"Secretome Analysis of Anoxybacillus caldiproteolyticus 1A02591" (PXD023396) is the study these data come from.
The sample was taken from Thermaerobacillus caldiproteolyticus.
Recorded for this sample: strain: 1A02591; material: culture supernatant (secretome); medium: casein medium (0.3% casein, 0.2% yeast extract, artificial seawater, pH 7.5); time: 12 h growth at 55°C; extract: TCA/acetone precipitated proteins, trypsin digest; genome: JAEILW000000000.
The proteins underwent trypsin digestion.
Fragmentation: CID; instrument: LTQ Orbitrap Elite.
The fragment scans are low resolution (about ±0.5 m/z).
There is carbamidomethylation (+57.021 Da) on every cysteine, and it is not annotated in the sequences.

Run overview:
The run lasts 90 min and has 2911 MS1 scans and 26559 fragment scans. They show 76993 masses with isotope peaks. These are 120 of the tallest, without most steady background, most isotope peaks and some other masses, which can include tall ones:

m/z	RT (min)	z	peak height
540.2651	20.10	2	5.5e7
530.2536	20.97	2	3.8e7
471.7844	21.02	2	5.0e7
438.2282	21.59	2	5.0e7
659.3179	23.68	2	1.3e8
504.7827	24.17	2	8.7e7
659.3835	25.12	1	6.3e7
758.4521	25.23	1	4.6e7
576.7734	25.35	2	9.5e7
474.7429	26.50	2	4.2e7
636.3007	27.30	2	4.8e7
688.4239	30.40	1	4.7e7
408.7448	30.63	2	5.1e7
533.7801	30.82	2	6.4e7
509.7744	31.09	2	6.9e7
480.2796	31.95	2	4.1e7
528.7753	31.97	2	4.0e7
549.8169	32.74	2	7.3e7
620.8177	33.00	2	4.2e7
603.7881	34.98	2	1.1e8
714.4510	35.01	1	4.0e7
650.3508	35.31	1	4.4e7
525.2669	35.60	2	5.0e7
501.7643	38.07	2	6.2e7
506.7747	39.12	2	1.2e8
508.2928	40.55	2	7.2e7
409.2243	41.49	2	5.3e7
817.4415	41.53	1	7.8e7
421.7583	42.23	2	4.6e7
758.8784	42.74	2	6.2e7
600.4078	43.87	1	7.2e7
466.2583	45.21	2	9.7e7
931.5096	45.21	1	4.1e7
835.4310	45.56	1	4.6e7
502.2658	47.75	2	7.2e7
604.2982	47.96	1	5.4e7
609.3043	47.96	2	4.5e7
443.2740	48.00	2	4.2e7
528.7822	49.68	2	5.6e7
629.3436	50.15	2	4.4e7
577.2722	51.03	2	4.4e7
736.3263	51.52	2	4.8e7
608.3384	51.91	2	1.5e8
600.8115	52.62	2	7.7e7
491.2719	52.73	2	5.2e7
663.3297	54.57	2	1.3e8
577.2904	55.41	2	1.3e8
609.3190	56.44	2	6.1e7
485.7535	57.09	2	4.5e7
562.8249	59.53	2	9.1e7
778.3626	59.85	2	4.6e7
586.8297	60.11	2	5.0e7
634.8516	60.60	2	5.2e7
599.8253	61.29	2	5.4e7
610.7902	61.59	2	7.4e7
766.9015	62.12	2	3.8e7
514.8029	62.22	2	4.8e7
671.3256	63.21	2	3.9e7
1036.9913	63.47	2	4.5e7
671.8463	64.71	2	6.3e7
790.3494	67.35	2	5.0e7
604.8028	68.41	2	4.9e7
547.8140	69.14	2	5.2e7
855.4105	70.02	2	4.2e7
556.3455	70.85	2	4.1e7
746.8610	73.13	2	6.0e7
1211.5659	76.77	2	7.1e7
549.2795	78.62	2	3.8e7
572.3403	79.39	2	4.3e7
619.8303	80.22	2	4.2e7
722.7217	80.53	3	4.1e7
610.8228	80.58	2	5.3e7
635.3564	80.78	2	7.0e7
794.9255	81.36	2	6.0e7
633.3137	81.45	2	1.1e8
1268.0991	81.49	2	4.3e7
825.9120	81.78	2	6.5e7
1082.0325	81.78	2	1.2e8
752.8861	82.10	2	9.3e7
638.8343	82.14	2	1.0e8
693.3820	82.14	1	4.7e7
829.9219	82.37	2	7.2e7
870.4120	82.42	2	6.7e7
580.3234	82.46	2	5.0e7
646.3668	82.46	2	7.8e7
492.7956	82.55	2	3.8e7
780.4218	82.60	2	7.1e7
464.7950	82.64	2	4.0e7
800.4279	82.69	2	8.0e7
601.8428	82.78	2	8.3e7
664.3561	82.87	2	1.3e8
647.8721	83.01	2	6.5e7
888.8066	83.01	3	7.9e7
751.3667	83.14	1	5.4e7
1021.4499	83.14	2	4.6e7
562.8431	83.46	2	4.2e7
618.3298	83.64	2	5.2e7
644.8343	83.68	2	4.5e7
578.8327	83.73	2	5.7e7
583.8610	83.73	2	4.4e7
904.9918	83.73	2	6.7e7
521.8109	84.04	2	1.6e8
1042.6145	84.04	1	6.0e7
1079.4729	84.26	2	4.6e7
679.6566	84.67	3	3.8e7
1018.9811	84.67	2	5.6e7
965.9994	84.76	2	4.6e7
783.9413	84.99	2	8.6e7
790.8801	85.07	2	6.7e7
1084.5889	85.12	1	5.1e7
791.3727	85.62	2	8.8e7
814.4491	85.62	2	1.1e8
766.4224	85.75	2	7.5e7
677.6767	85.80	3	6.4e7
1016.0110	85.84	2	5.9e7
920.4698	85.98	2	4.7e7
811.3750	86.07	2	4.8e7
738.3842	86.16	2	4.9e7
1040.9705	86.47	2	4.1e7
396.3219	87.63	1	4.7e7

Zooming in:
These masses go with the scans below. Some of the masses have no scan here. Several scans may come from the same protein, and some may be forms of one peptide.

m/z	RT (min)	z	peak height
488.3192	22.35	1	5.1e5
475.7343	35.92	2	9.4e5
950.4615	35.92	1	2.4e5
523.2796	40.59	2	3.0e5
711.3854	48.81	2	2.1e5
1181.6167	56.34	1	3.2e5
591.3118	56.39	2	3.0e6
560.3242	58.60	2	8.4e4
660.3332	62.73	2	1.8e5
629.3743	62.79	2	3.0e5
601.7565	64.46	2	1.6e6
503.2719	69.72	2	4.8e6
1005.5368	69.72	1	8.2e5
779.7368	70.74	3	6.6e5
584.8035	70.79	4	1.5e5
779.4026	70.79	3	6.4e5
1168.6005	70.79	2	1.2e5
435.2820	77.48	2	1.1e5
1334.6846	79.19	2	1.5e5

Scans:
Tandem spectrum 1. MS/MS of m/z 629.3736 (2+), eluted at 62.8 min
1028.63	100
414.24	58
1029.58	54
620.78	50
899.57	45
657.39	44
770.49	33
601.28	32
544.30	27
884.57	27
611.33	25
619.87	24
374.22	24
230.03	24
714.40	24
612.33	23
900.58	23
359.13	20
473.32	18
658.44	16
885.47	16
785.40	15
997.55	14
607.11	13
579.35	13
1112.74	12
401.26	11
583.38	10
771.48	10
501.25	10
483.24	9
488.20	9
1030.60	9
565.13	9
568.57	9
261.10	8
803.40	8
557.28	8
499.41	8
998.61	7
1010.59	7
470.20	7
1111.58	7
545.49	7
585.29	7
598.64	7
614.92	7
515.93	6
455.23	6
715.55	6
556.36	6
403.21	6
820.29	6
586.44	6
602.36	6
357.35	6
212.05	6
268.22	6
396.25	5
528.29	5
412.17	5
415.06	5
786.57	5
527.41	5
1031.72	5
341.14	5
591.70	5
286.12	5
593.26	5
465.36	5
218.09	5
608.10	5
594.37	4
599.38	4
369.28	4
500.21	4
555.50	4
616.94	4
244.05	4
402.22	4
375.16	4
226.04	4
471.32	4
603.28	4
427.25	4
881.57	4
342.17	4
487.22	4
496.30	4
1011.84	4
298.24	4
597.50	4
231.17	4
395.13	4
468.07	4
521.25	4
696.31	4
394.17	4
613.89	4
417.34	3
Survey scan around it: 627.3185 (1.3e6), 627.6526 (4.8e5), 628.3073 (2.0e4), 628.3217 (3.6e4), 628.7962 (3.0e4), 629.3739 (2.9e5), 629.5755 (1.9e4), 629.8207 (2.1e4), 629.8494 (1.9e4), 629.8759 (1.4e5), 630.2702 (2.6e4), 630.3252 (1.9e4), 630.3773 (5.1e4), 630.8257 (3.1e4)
Annotated peaks:
261.10: y2 +NK
374.22: y3 +L
473.32: y4 +V
544.30: y5 +A
657.39: y6 +I
770.49: y7 +I
899.57: y8 +E
1028.63: y9 +E
230.03: b2 +TK
359.13: b3 +E
488.20: b4 +E
601.28: b5 +I
714.40: b6 +I
785.40: b7 +A
884.57: b8 +V
997.55: b9 +L
1111.58: b10 +N
244.05: y2-NH3
455.23: y4-H2O
881.57: y8-H2O
1010.59: y9-H2O
212.05: b2-H2O
341.14: b3-H2O
470.20: b4-H2O
583.38: b5-H2O
696.31: b6-H2O
620.78: precursor-H2O^2
375.16: y3+i
545.49: y5+i
602.36: b5+i
658.44: y6+i
715.55: b6+i
771.48: y7+i
786.57: b7+i
885.47: b8+i
900.58: y8+i
998.61: b9+i
1029.58: y9+i
Candidate sequences:
1) TKEEIIAVLNK | near certain, 99%
From: Protein-glutamine gamma-glutamyltransferase (HNR31_002346, A0A7W0BYC6, Thermaerobacillus caldiproteolyticus)

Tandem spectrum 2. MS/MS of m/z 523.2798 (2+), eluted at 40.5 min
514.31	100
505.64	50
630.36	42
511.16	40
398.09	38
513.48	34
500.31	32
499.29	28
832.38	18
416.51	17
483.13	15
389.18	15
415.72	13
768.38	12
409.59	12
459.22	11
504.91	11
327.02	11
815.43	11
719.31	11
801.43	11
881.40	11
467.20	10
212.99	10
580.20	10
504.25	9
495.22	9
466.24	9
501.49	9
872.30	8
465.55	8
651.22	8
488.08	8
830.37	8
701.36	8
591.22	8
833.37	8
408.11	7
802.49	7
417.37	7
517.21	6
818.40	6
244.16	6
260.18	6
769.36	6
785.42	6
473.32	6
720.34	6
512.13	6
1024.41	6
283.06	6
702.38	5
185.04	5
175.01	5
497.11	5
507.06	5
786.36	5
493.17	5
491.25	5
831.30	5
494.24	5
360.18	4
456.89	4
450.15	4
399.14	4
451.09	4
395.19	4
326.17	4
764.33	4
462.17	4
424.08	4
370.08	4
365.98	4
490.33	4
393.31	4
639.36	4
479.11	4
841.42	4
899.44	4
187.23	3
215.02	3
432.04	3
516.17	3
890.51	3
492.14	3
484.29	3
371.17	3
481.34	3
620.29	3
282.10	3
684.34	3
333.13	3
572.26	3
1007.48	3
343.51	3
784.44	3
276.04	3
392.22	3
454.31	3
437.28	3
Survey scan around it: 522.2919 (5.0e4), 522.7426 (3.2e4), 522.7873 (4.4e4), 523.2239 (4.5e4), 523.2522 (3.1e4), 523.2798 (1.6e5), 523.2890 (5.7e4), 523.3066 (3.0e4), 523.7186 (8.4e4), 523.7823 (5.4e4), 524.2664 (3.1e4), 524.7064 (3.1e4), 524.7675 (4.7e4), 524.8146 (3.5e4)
Annotated peaks:
260.18: y2 +IK
389.18: y3 +E
517.21: y4 +Q
630.36: y5 +I
701.36: y6 +A
815.43: y7 +N
459.22: y8^2 +T
786.36: b7
499.29: y4-H2O
684.34: y6-NH3
212.99: b2-H2O
327.02: b3-H2O
398.09: b4-H2O
511.16: b5-H2O
639.36: b6-H2O
768.38: b7-H2O
881.40: b8-H2O
514.31: precursor-H2O^2
Candidate sequences:
1) ETNAIQEIK | near certain, 99%
From: Iron-sulfur cluster carrier protein (HNR31_003783, A0A7W0C0K9, Thermaerobacillus caldiproteolyticus)

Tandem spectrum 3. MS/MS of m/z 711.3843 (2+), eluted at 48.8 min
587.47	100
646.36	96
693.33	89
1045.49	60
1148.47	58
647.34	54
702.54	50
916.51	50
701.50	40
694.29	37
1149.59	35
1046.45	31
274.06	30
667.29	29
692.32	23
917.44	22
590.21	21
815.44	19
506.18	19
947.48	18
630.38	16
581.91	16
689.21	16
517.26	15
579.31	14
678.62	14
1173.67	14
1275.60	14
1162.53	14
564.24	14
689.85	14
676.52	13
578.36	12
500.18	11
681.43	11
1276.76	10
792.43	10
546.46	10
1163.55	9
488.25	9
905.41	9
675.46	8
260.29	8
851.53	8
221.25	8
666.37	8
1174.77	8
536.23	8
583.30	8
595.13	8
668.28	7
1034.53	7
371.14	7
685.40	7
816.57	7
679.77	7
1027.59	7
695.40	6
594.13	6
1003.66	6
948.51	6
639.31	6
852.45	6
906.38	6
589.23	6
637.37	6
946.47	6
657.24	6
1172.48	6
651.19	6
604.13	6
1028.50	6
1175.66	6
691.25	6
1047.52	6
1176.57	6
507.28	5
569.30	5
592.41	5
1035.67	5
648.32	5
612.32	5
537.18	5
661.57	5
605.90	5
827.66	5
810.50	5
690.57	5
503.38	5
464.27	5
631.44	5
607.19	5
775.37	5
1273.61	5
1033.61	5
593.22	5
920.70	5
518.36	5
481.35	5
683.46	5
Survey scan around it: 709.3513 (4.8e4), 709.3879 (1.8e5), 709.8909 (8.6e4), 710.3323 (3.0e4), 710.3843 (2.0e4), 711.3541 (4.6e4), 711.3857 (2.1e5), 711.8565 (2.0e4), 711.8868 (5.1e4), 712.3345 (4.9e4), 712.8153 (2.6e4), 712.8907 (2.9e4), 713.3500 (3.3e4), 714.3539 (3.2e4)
Against scan 2, the neutral mass is about 376.21 Da heavier. The peaks in common include that scan's y2, y4, y5, y6 and y7. Moved by the same mass: that scan's b7 to 1162.53 (b10 here).
Annotated peaks:
260.29: y2 +IK
517.26: y4 +QE
630.38: y5 +I
701.50: y6 +A
815.44: y7 +N
916.51: y8 +T
1045.49: y9 +E
1173.67: y10 +K
587.47: y10^2
506.18: b4
607.19: b5 +T
792.43: b7 +NA
905.41: b8 +I
1033.61: b9 +Q
1162.53: b10 +E
581.91: b10^2
1275.60: b11 +I
371.14: y3-H2O
500.18: y4-NH3
612.32: y5-H2O
683.46: y6-H2O
1027.59: y9-H2O
578.36: y10-H2O^2
488.25: b4-H2O
589.23: b5-H2O
590.21: b5-NH3
775.37: b7-NH3
221.25: a2
579.31: a5
702.54: precursor-H2O^2
507.28: b4+i
518.36: y4+i
631.44: y5+i
816.57: y7+i
906.38: b8+i
917.44: y8+i
1046.45: y9+i
1163.55: b10+i
1174.77: y10+i
1276.76: b11+i
Candidate sequences:
1) TFKETNAIQEIK | near certain, 99%
From: Iron-sulfur cluster carrier protein (HNR31_003783, A0A7W0C0K9, Thermaerobacillus caldiproteolyticus)

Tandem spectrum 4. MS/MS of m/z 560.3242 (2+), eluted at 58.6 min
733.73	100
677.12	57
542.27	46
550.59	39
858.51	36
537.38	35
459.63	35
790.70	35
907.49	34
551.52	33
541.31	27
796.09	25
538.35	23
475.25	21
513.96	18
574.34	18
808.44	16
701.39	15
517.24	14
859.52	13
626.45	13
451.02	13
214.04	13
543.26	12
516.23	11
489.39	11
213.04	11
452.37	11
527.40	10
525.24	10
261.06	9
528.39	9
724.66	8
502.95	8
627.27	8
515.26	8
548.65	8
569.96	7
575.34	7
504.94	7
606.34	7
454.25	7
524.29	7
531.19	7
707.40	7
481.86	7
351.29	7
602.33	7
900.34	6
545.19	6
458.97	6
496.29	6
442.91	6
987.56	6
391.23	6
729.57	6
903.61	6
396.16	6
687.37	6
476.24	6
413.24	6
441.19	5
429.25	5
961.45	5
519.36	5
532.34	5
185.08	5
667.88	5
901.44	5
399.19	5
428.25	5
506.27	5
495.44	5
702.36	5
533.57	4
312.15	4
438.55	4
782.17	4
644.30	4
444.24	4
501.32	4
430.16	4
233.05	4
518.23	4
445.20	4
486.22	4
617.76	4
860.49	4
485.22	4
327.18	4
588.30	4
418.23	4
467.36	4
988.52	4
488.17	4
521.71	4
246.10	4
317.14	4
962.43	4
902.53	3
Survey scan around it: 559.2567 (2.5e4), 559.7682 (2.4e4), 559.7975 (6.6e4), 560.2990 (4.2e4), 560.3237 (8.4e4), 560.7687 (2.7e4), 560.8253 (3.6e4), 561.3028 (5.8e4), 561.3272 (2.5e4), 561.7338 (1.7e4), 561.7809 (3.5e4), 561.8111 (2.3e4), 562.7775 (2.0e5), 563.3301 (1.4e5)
Annotated peaks:
391.23: y3 +PFK
519.36: y4 +Q
606.34: y5 +S
707.40: y6 +T
808.44: y7 +T
907.49: y8 +V
213.04: b2 +IV
312.15: b3 +V
413.24: b4 +T
501.32: y4-H2O
588.30: y5-H2O
496.29: b5-H2O
185.08: a2
701.39: a7
Candidate sequences:
1) IVVTTSQPFK | very likely, 85%
From: Iron complex transport system ATP-binding protein (HNR31_000024, A0A7V9Z3A5, Thermaerobacillus caldiproteolyticus)

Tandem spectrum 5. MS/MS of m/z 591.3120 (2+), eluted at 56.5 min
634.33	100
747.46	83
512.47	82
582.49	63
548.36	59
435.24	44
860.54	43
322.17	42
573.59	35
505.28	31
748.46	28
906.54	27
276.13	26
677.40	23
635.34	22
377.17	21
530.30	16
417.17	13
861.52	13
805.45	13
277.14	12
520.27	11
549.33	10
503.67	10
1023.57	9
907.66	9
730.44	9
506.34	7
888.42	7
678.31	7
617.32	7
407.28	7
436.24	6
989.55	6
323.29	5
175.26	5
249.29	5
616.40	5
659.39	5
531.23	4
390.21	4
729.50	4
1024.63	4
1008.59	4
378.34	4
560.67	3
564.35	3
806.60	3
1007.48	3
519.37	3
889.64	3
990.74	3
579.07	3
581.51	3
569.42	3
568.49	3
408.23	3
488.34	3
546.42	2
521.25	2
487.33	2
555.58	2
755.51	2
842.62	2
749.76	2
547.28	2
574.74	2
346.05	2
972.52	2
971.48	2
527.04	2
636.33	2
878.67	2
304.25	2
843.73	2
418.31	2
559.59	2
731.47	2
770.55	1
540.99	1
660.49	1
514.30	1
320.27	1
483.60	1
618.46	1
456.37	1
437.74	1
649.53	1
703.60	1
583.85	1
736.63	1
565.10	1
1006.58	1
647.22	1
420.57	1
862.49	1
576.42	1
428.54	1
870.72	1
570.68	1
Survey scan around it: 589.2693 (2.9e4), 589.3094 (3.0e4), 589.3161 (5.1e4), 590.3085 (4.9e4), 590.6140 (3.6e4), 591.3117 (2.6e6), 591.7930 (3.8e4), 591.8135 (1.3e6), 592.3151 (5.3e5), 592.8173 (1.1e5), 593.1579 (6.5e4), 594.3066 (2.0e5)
Annotated peaks:
175.26: y1 +R
276.13: y2 +T
377.17: y3 +T
505.28: y4 +Q
634.33: y5 +E
747.46: y6 +L
860.54: y7 +L
1023.57: y8 +Y
512.47: y8^2
322.17: b3 +SAY
435.24: b4 +L
548.36: b5 +L
677.40: b6 +E
805.45: b7 +Q
906.54: b8 +T
1007.48: b9 +T
487.33: y4-H2O
488.34: y4-NH3
616.40: y5-H2O
617.32: y5-NH3
729.50: y6-H2O
730.44: y6-NH3
417.17: b4-H2O
530.30: b5-H2O
659.39: b6-H2O
888.42: b8-H2O
989.55: b9-H2O
407.28: a4
582.49: precursor-H2O^2
378.34: y3+i
418.31: b4-H2O+i
436.24: b4+i
506.34: y4+i
531.23: b5-H2O+i
549.33: b5+i
618.46: y5-NH3+i
635.34: y5+i
660.49: b6-H2O+i
678.31: b6+i
731.47: y6-NH3+i
748.46: y6+i
806.60: b7+i
861.52: y7+i
907.66: b8+i
990.74: b9-H2O+i
1024.63: y8+i
Candidate sequences:
1) SAYLLEQTTR | near certain, 99%
From: Protein-glutamine gamma-glutamyltransferase (HNR31_002346, A0A7W0BYC6, Thermaerobacillus caldiproteolyticus)

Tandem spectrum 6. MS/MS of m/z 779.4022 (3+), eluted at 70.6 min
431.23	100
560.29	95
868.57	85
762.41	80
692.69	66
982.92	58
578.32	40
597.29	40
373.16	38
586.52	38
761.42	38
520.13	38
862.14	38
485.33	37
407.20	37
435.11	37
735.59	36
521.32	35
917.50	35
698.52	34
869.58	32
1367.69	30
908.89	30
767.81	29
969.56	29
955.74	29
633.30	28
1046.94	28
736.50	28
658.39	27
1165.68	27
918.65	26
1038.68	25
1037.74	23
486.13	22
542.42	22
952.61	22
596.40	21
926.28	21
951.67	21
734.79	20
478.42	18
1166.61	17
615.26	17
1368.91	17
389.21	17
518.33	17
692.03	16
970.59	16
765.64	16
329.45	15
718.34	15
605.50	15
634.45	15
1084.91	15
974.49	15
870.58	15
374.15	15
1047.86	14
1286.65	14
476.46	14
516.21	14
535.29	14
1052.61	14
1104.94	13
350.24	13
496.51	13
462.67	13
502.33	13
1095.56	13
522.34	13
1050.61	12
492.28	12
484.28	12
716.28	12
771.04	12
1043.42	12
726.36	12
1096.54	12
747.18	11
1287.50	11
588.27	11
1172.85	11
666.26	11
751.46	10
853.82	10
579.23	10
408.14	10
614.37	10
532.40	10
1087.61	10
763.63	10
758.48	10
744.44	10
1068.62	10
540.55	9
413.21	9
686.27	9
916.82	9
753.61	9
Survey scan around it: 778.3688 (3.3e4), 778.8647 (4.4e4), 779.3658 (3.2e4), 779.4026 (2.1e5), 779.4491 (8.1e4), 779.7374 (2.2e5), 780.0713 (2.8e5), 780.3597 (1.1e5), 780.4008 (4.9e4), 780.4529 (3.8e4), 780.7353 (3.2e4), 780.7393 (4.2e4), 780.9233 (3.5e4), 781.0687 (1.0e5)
Annotated peaks:
521.32: y5
658.39: y6 +H
868.57: y8 +PI
969.56: y9 +T
485.33: y9^2
586.52: y11^2 +SD
1286.65: y12 +D
862.14: y16^2
926.28: y17^2 +Q
982.92: y18^2 +I
373.16: b3 +MIQ
614.37: b5 +IQ
751.46: b6 +H
476.46: b8^2 +SI
1050.61: b9 +V
1165.68: b10 +D
1367.69: b12 +SD
734.79: b13^2 +T
908.89: b16^2 +PIH
1095.56: b20^2
596.40: b5-H2O
597.29: b5-NH3
522.34: y5+i
869.58: y8+i
970.59: y9+i
1166.61: b10+i
1287.50: y12+i
Candidate sequences:
1) MIQIQHSIVDSDTPIHSSLSK | near certain, 99%
From: Protein-glutamine gamma-glutamyltransferase (HNR31_002346, A0A7W0BYC6, Thermaerobacillus caldiproteolyticus)

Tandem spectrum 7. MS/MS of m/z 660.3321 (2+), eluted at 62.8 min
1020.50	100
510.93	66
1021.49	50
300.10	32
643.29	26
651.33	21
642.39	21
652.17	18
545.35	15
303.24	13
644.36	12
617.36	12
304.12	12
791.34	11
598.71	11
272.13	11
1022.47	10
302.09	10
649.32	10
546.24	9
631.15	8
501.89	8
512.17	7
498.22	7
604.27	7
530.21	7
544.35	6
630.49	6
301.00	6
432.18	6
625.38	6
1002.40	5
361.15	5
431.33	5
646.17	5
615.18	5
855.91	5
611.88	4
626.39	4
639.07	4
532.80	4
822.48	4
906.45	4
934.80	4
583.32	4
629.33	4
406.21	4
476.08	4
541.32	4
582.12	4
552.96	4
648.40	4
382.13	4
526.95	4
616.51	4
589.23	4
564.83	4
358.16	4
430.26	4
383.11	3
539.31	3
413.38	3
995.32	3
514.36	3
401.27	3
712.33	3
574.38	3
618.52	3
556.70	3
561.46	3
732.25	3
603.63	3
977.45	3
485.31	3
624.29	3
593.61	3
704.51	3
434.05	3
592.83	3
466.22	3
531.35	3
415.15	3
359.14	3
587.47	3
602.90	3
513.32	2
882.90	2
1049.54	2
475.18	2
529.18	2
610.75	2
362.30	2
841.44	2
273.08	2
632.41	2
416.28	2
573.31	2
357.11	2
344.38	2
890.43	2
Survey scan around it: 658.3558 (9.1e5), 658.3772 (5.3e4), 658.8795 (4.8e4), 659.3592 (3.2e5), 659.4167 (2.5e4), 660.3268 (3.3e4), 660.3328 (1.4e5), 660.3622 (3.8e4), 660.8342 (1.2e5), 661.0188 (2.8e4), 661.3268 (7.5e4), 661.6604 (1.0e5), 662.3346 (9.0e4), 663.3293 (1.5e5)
Annotated peaks: -
Candidate sequences: none found

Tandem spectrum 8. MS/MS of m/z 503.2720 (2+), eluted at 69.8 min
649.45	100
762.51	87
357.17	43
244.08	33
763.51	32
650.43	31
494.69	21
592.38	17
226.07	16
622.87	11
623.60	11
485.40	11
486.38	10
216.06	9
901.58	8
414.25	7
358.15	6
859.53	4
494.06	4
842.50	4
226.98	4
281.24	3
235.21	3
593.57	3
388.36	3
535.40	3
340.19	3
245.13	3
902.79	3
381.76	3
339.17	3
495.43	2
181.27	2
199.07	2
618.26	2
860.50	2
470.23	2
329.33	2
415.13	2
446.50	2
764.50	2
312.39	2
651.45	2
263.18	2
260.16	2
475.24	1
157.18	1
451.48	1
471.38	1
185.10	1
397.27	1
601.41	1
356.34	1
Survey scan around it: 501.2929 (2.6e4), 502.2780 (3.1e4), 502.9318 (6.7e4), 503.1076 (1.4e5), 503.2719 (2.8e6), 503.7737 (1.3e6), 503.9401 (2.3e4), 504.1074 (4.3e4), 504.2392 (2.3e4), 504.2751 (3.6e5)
Annotated peaks:
388.36: y3 +QLK
535.40: y4 +F
592.38: y5 +G
649.45: y6 +G
762.51: y7 +L
381.76: y7^2
244.08: b2 +NE
357.17: b3 +L
414.25: b4 +G
618.26: b6 +GF
859.53: b8 +QL
226.07: b2-H2O
339.17: b3-H2O
340.19: b3-NH3
842.50: b8-NH3
216.06: a2
358.15: b3+i
415.13: b4+i
593.57: y5+i
650.43: y6+i
763.51: y7+i
860.50: b8+i
Candidate sequences:
1) NELGGFQLK | near certain, 99%
From: Protein-glutamine gamma-glutamyltransferase (HNR31_002346, A0A7W0BYC6, Thermaerobacillus caldiproteolyticus)

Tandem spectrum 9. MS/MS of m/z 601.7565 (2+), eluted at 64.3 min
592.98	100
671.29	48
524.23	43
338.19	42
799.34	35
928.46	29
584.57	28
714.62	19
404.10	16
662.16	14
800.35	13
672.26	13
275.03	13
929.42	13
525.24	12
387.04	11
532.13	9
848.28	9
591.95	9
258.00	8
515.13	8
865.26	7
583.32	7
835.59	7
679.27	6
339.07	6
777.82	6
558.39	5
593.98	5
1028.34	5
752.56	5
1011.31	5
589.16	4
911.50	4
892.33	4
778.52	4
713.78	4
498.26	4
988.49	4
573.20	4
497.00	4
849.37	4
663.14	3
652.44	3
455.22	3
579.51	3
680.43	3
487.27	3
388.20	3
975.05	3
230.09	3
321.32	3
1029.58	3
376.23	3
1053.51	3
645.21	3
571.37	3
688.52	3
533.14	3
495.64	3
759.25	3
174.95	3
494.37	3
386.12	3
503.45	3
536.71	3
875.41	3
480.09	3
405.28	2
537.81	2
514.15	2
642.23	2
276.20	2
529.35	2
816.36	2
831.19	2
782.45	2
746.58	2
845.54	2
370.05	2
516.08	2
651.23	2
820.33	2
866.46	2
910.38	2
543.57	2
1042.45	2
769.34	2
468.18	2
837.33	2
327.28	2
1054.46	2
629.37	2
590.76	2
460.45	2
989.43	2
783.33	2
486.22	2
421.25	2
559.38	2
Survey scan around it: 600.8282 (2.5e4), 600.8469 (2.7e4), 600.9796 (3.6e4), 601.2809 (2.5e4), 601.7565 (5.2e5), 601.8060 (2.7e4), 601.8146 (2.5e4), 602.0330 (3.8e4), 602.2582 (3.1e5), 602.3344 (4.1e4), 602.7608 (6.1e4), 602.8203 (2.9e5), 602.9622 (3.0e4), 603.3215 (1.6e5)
Annotated peaks:
338.19: y2 +YR
524.23: y3 +W
671.29: y4 +F
799.34: y5 +Q
928.46: y6 +E
1042.45: y7 +N
275.03: b2 +CN
404.10: b3 +E
532.13: b4 +Q
679.27: b5 +F
865.26: b6 +W
1028.34: b7 +Y
910.38: y6-H2O
258.00: b2-NH3
386.12: b3-H2O
387.04: b3-NH3
514.15: b4-H2O
515.13: b4-NH3
662.16: b5-NH3
848.28: b6-NH3
1011.31: b7-NH3
592.98: precursor-H2O^2
388.20: b3-NH3+i
405.28: b3+i
516.08: b4-NH3+i
525.24: y3+i
533.14: b4+i
663.14: b5-NH3+i
672.26: y4+i
680.43: b5+i
800.35: y5+i
849.37: b6-NH3+i
866.46: b6+i
929.42: y6+i
Candidate sequences:
1) CNEQFWYR | near certain, 99%
From: Protein-glutamine gamma-glutamyltransferase (HNR31_002346, A0A7W0BYC6, Thermaerobacillus caldiproteolyticus)

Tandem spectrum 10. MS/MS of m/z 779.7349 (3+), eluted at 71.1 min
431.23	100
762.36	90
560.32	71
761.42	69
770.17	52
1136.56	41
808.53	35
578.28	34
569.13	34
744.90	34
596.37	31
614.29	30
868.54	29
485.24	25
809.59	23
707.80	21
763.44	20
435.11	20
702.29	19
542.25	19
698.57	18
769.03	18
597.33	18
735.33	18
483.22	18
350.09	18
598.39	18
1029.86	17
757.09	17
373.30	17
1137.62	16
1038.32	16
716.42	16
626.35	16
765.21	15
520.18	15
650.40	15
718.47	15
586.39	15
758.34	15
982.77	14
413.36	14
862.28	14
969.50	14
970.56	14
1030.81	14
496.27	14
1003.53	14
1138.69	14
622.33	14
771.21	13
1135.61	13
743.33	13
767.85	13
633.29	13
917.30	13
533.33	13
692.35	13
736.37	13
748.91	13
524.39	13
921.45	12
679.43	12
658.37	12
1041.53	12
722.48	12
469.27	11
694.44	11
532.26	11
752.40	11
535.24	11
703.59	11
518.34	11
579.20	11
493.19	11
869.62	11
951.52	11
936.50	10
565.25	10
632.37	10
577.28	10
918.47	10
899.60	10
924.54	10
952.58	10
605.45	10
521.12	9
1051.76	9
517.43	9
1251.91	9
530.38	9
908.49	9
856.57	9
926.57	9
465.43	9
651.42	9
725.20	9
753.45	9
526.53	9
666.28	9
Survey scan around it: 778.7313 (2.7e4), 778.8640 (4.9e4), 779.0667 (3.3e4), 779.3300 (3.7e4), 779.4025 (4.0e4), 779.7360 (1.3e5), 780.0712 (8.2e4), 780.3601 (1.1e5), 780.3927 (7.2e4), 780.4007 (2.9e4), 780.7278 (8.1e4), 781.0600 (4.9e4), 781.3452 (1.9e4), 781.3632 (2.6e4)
Annotated peaks:
658.37: y6
868.54: y8 +PI
969.50: y9 +T
862.28: y16^2
982.77: y18^2 +IQ
373.30: b3 +MIQ
614.29: b5 +IQ
951.52: b8 +HSI
908.49: b16^2
596.37: b5-H2O
586.39: y11^2 or a5
869.62: y8+i
Candidate sequences:
1) MIQIQHSIVDSDTPIHSSLSK picked at isotope +1 | very likely, 95%
2) MIQIQ[Deamidated]HSIVDSDTPIHSSLSK | long shot, 5%
Either deamidation, or the instrument picked a heavier isotope.
From: Protein-glutamine gamma-glutamyltransferase (HNR31_002346, A0A7W0BYC6, Thermaerobacillus caldiproteolyticus)

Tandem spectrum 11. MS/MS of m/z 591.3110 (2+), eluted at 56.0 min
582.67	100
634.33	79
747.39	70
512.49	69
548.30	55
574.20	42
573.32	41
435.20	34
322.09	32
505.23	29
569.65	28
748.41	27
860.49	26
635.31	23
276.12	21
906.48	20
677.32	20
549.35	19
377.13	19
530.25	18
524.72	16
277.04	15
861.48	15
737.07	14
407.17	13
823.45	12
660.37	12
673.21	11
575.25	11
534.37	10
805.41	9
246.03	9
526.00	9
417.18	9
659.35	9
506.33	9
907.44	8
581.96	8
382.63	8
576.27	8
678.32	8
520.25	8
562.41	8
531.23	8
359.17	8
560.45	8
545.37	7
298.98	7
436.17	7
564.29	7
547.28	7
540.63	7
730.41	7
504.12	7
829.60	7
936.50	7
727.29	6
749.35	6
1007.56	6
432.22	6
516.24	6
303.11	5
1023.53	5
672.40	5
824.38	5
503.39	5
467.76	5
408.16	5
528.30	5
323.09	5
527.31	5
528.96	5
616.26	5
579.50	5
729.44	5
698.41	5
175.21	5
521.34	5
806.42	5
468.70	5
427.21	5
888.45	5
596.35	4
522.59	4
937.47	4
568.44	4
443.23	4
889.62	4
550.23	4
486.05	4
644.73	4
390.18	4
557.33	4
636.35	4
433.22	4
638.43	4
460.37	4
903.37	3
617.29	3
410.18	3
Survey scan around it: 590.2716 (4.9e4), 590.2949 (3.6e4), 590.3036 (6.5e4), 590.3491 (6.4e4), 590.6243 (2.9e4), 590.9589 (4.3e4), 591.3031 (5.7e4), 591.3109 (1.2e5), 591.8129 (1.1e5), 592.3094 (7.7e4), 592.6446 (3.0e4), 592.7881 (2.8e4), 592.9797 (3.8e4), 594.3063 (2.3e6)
Same precursor as scan 5. Recurring here: that scan's y2, y3, y4, y5, y6, y7, y8 and y8^2.
Annotated peaks:
175.21: y1 +R
276.12: y2 +T
377.13: y3 +T
505.23: y4 +Q
634.33: y5 +E
747.39: y6 +L
860.49: y7 +L
1023.53: y8 +Y
512.49: y8^2
322.09: b3 +SAY
435.20: b4 +L
548.30: b5 +L
677.32: b6 +E
805.41: b7 +Q
906.48: b8 +T
1007.56: b9 +T
359.17: y3-H2O
616.26: y5-H2O
729.44: y6-H2O
417.18: b4-H2O
530.25: b5-H2O
659.35: b6-H2O
888.45: b8-H2O
407.17: a4
520.25: a5
582.67: precursor-H2O^2
436.17: b4+i
506.33: y4+i
531.23: b5-H2O+i
549.35: b5+i
635.31: y5+i
678.32: b6+i
748.41: y6+i
806.42: b7+i
861.48: y7+i
907.44: b8+i
Candidate sequences:
1) SAYLLEQTTR | near certain, 99%
From: Protein-glutamine gamma-glutamyltransferase (HNR31_002346, A0A7W0BYC6, Thermaerobacillus caldiproteolyticus)

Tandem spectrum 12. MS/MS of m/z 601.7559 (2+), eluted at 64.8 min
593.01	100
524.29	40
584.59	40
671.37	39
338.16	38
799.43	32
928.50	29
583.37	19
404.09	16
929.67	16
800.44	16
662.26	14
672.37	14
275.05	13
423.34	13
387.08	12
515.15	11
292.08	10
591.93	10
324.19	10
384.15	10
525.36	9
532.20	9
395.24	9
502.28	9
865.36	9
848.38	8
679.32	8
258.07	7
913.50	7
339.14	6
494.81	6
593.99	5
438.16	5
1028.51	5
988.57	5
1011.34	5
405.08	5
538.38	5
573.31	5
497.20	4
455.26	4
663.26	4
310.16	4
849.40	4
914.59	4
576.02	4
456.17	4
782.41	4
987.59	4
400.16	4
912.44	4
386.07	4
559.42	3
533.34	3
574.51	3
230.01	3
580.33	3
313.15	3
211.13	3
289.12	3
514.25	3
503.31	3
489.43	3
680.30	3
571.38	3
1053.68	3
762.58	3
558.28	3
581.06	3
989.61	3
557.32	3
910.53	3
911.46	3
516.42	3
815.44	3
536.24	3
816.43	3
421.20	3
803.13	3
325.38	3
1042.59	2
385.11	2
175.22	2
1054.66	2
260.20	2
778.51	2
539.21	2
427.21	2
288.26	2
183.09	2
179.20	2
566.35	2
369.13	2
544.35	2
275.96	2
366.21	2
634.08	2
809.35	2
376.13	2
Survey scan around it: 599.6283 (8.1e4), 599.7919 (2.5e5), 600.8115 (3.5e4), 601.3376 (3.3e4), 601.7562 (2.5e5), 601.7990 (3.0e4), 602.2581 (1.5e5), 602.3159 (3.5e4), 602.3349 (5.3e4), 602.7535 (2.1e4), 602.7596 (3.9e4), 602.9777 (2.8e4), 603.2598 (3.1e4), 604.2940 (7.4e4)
The same precursor as scan 9. Shared peaks include scan 9's b6, b7, y2, y3, y4, y5, y6 and y7.
Annotated peaks:
175.22: y1 +R
338.16: y2 +Y
524.29: y3 +W
671.37: y4 +F
799.43: y5 +Q
928.50: y6 +E
1042.59: y7 +N
275.05: b2 +CN
404.09: b3 +E
532.20: b4 +Q
679.32: b5 +F
865.36: b6 +W
1028.51: b7 +Y
782.41: y5-NH3
910.53: y6-H2O
258.07: b2-NH3
386.07: b3-H2O
387.08: b3-NH3
514.25: b4-H2O
515.15: b4-NH3
662.26: b5-NH3
848.38: b6-NH3
1011.34: b7-NH3
376.13: a3
593.01: precursor-H2O^2
405.08: b3+i
525.36: y3+i
533.34: b4+i
663.26: b5-NH3+i
672.37: y4+i
680.30: b5+i
800.44: y5+i
849.40: b6-NH3+i
929.67: y6+i
Candidate sequences:
1) CNEQFWYR | near certain, 99%
From: Protein-glutamine gamma-glutamyltransferase (HNR31_002346, A0A7W0BYC6, Thermaerobacillus caldiproteolyticus)

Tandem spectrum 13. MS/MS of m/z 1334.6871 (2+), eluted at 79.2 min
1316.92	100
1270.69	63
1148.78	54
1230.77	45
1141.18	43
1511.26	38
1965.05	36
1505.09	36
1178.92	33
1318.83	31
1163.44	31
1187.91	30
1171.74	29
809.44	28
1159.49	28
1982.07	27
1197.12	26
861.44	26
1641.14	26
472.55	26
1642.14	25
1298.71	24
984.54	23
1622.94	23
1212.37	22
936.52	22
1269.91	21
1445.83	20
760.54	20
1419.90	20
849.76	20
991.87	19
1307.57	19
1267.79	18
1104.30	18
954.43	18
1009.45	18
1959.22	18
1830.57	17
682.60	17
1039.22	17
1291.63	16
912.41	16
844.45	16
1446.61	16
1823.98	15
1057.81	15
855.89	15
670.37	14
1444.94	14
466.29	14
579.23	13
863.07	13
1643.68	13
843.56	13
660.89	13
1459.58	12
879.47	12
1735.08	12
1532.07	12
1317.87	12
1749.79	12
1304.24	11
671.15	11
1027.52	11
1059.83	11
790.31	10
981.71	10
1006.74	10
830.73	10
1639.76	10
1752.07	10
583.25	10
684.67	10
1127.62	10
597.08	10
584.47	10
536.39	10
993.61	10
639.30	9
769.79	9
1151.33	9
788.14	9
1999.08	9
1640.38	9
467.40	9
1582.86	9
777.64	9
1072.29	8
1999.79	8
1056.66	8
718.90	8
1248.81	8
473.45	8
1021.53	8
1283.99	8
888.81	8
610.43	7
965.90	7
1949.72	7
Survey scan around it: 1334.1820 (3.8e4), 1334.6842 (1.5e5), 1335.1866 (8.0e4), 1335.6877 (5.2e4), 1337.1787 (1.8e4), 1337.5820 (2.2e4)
Annotated peaks: -
Candidate sequences: no reliable match

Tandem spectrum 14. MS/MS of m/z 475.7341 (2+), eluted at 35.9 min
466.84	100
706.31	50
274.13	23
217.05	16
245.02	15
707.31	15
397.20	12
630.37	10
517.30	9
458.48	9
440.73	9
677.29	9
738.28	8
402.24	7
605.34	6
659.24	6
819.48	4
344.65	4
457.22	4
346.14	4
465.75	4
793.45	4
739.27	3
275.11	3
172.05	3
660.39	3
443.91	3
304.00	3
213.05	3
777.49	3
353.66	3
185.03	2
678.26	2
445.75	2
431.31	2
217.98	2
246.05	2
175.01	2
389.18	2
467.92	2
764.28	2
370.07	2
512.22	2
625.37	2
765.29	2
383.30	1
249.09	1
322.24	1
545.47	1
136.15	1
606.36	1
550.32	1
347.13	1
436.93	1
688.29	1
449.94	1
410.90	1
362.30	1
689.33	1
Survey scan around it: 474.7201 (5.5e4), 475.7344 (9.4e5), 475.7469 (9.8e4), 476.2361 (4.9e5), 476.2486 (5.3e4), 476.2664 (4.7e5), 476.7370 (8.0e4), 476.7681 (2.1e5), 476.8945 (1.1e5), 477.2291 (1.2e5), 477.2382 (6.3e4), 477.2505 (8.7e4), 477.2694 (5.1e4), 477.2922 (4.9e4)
Annotated peaks:
274.13: y2 +VR
605.34: y5 +ESD
706.31: y6 +T
353.66: y6^2
819.48: y7 +L
245.02: b2 +ML
346.14: b3 +T
677.29: b6 +ESD
344.65: y6-H2O^2
457.22: b4-H2O
659.24: b6-H2O
217.05: a2
466.84: precursor-H2O^2
606.36: y5+i
660.39: b6-H2O+i
678.26: b6+i
707.31: y6+i
Candidate sequences:
1) MLTESDVR | near certain, 99%
From: Iron-sulfur cluster carrier protein (HNR31_003783, A0A7W0C0K9, Thermaerobacillus caldiproteolyticus)

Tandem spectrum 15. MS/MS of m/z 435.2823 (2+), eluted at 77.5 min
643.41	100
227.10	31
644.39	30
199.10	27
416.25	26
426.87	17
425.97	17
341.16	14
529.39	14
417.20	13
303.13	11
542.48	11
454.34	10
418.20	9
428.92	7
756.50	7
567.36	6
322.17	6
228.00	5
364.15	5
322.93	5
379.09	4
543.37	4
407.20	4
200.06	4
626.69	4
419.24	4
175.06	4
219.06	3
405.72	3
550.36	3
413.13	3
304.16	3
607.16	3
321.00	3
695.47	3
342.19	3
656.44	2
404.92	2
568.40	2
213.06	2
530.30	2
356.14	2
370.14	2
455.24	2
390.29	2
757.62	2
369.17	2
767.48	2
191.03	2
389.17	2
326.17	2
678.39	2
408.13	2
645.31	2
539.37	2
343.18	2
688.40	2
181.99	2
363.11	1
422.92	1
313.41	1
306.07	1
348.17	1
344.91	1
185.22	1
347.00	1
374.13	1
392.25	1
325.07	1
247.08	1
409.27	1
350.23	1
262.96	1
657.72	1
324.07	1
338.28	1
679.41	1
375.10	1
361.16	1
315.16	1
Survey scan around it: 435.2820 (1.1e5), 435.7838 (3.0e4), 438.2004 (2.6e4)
Annotated peaks:
175.06: y1 +R
303.13: y2 +K
643.41: y5 +DPK
322.17: y5^2
756.50: y6 +I
227.10: b2 +LI
342.19: b3 +D
567.36: b5 +PK
695.47: b6 +K
550.36: b5-NH3
199.10: a2
568.40: b5+i
644.39: y5+i
757.62: y6+i
Candidate sequences:
1) LIDPKKR | toss-up, 40%
From: Tyrosine recombinase XerD (xerD, A0A7V9Z3G0, Thermaerobacillus caldiproteolyticus), if the peptide is right

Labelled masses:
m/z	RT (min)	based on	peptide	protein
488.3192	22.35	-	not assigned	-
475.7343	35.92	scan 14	MLTESDVR	Iron-sulfur cluster carrier protein (A0A7W0C0K9)
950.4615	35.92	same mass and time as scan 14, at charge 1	MLTESDVR	Iron-sulfur cluster carrier protein (A0A7W0C0K9)
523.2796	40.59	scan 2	ETNAIQEIK	Iron-sulfur cluster carrier protein (A0A7W0C0K9)
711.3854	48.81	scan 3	TFKETNAIQEIK	Iron-sulfur cluster carrier protein (A0A7W0C0K9)
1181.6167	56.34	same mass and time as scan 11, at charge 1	SAYLLEQTTR	Protein-glutamine gamma-glutamyltransferase (A0A7W0BYC6)
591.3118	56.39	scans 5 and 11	SAYLLEQTTR	Protein-glutamine gamma-glutamyltransferase (A0A7W0BYC6)
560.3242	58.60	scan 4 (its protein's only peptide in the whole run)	IVVTTSQPFK	Iron complex transport system ATP-binding protein (A0A7V9Z3A5) (rests on one peptide)
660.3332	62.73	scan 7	not assigned	-
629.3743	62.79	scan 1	TKEEIIAVLNK	Protein-glutamine gamma-glutamyltransferase (A0A7W0BYC6)
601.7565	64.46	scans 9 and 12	CNEQFWYR	Protein-glutamine gamma-glutamyltransferase (A0A7W0BYC6)
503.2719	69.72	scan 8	NELGGFQLK	Protein-glutamine gamma-glutamyltransferase (A0A7W0BYC6)
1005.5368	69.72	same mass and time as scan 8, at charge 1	NELGGFQLK	Protein-glutamine gamma-glutamyltransferase (A0A7W0BYC6)
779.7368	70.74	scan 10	MIQIQHSIVDSDTPIHSSLSK picked at isotope +1	Protein-glutamine gamma-glutamyltransferase (A0A7W0BYC6)
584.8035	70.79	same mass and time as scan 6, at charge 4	MIQIQHSIVDSDTPIHSSLSK	Protein-glutamine gamma-glutamyltransferase (A0A7W0BYC6)
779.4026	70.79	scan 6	MIQIQHSIVDSDTPIHSSLSK	Protein-glutamine gamma-glutamyltransferase (A0A7W0BYC6)
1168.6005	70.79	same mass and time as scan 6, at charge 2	MIQIQHSIVDSDTPIHSSLSK	Protein-glutamine gamma-glutamyltransferase (A0A7W0BYC6)
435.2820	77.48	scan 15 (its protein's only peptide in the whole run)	LIDPKKR (only a guess)	xerD, if the peptide is right (rests on one peptide)
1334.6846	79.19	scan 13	not assigned	-

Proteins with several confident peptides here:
- Scans 1, 5, 6, 8, 9, 10, 11 and 12: 5 peptides of Protein-glutamine gamma-glutamyltransferase (HNR31_002346, A0A7W0BYC6, Thermaerobacillus caldiproteolyticus). These scans cover residues 1-21, 77-93, 207-217 and 226-235 of its 273 residues.
- Scans 2, 3 and 14: 3 peptides of Iron-sulfur cluster carrier protein (HNR31_003783, A0A7W0C0K9, Thermaerobacillus caldiproteolyticus). These scans cover residues 1-8 and 22-33 of its 338 residues.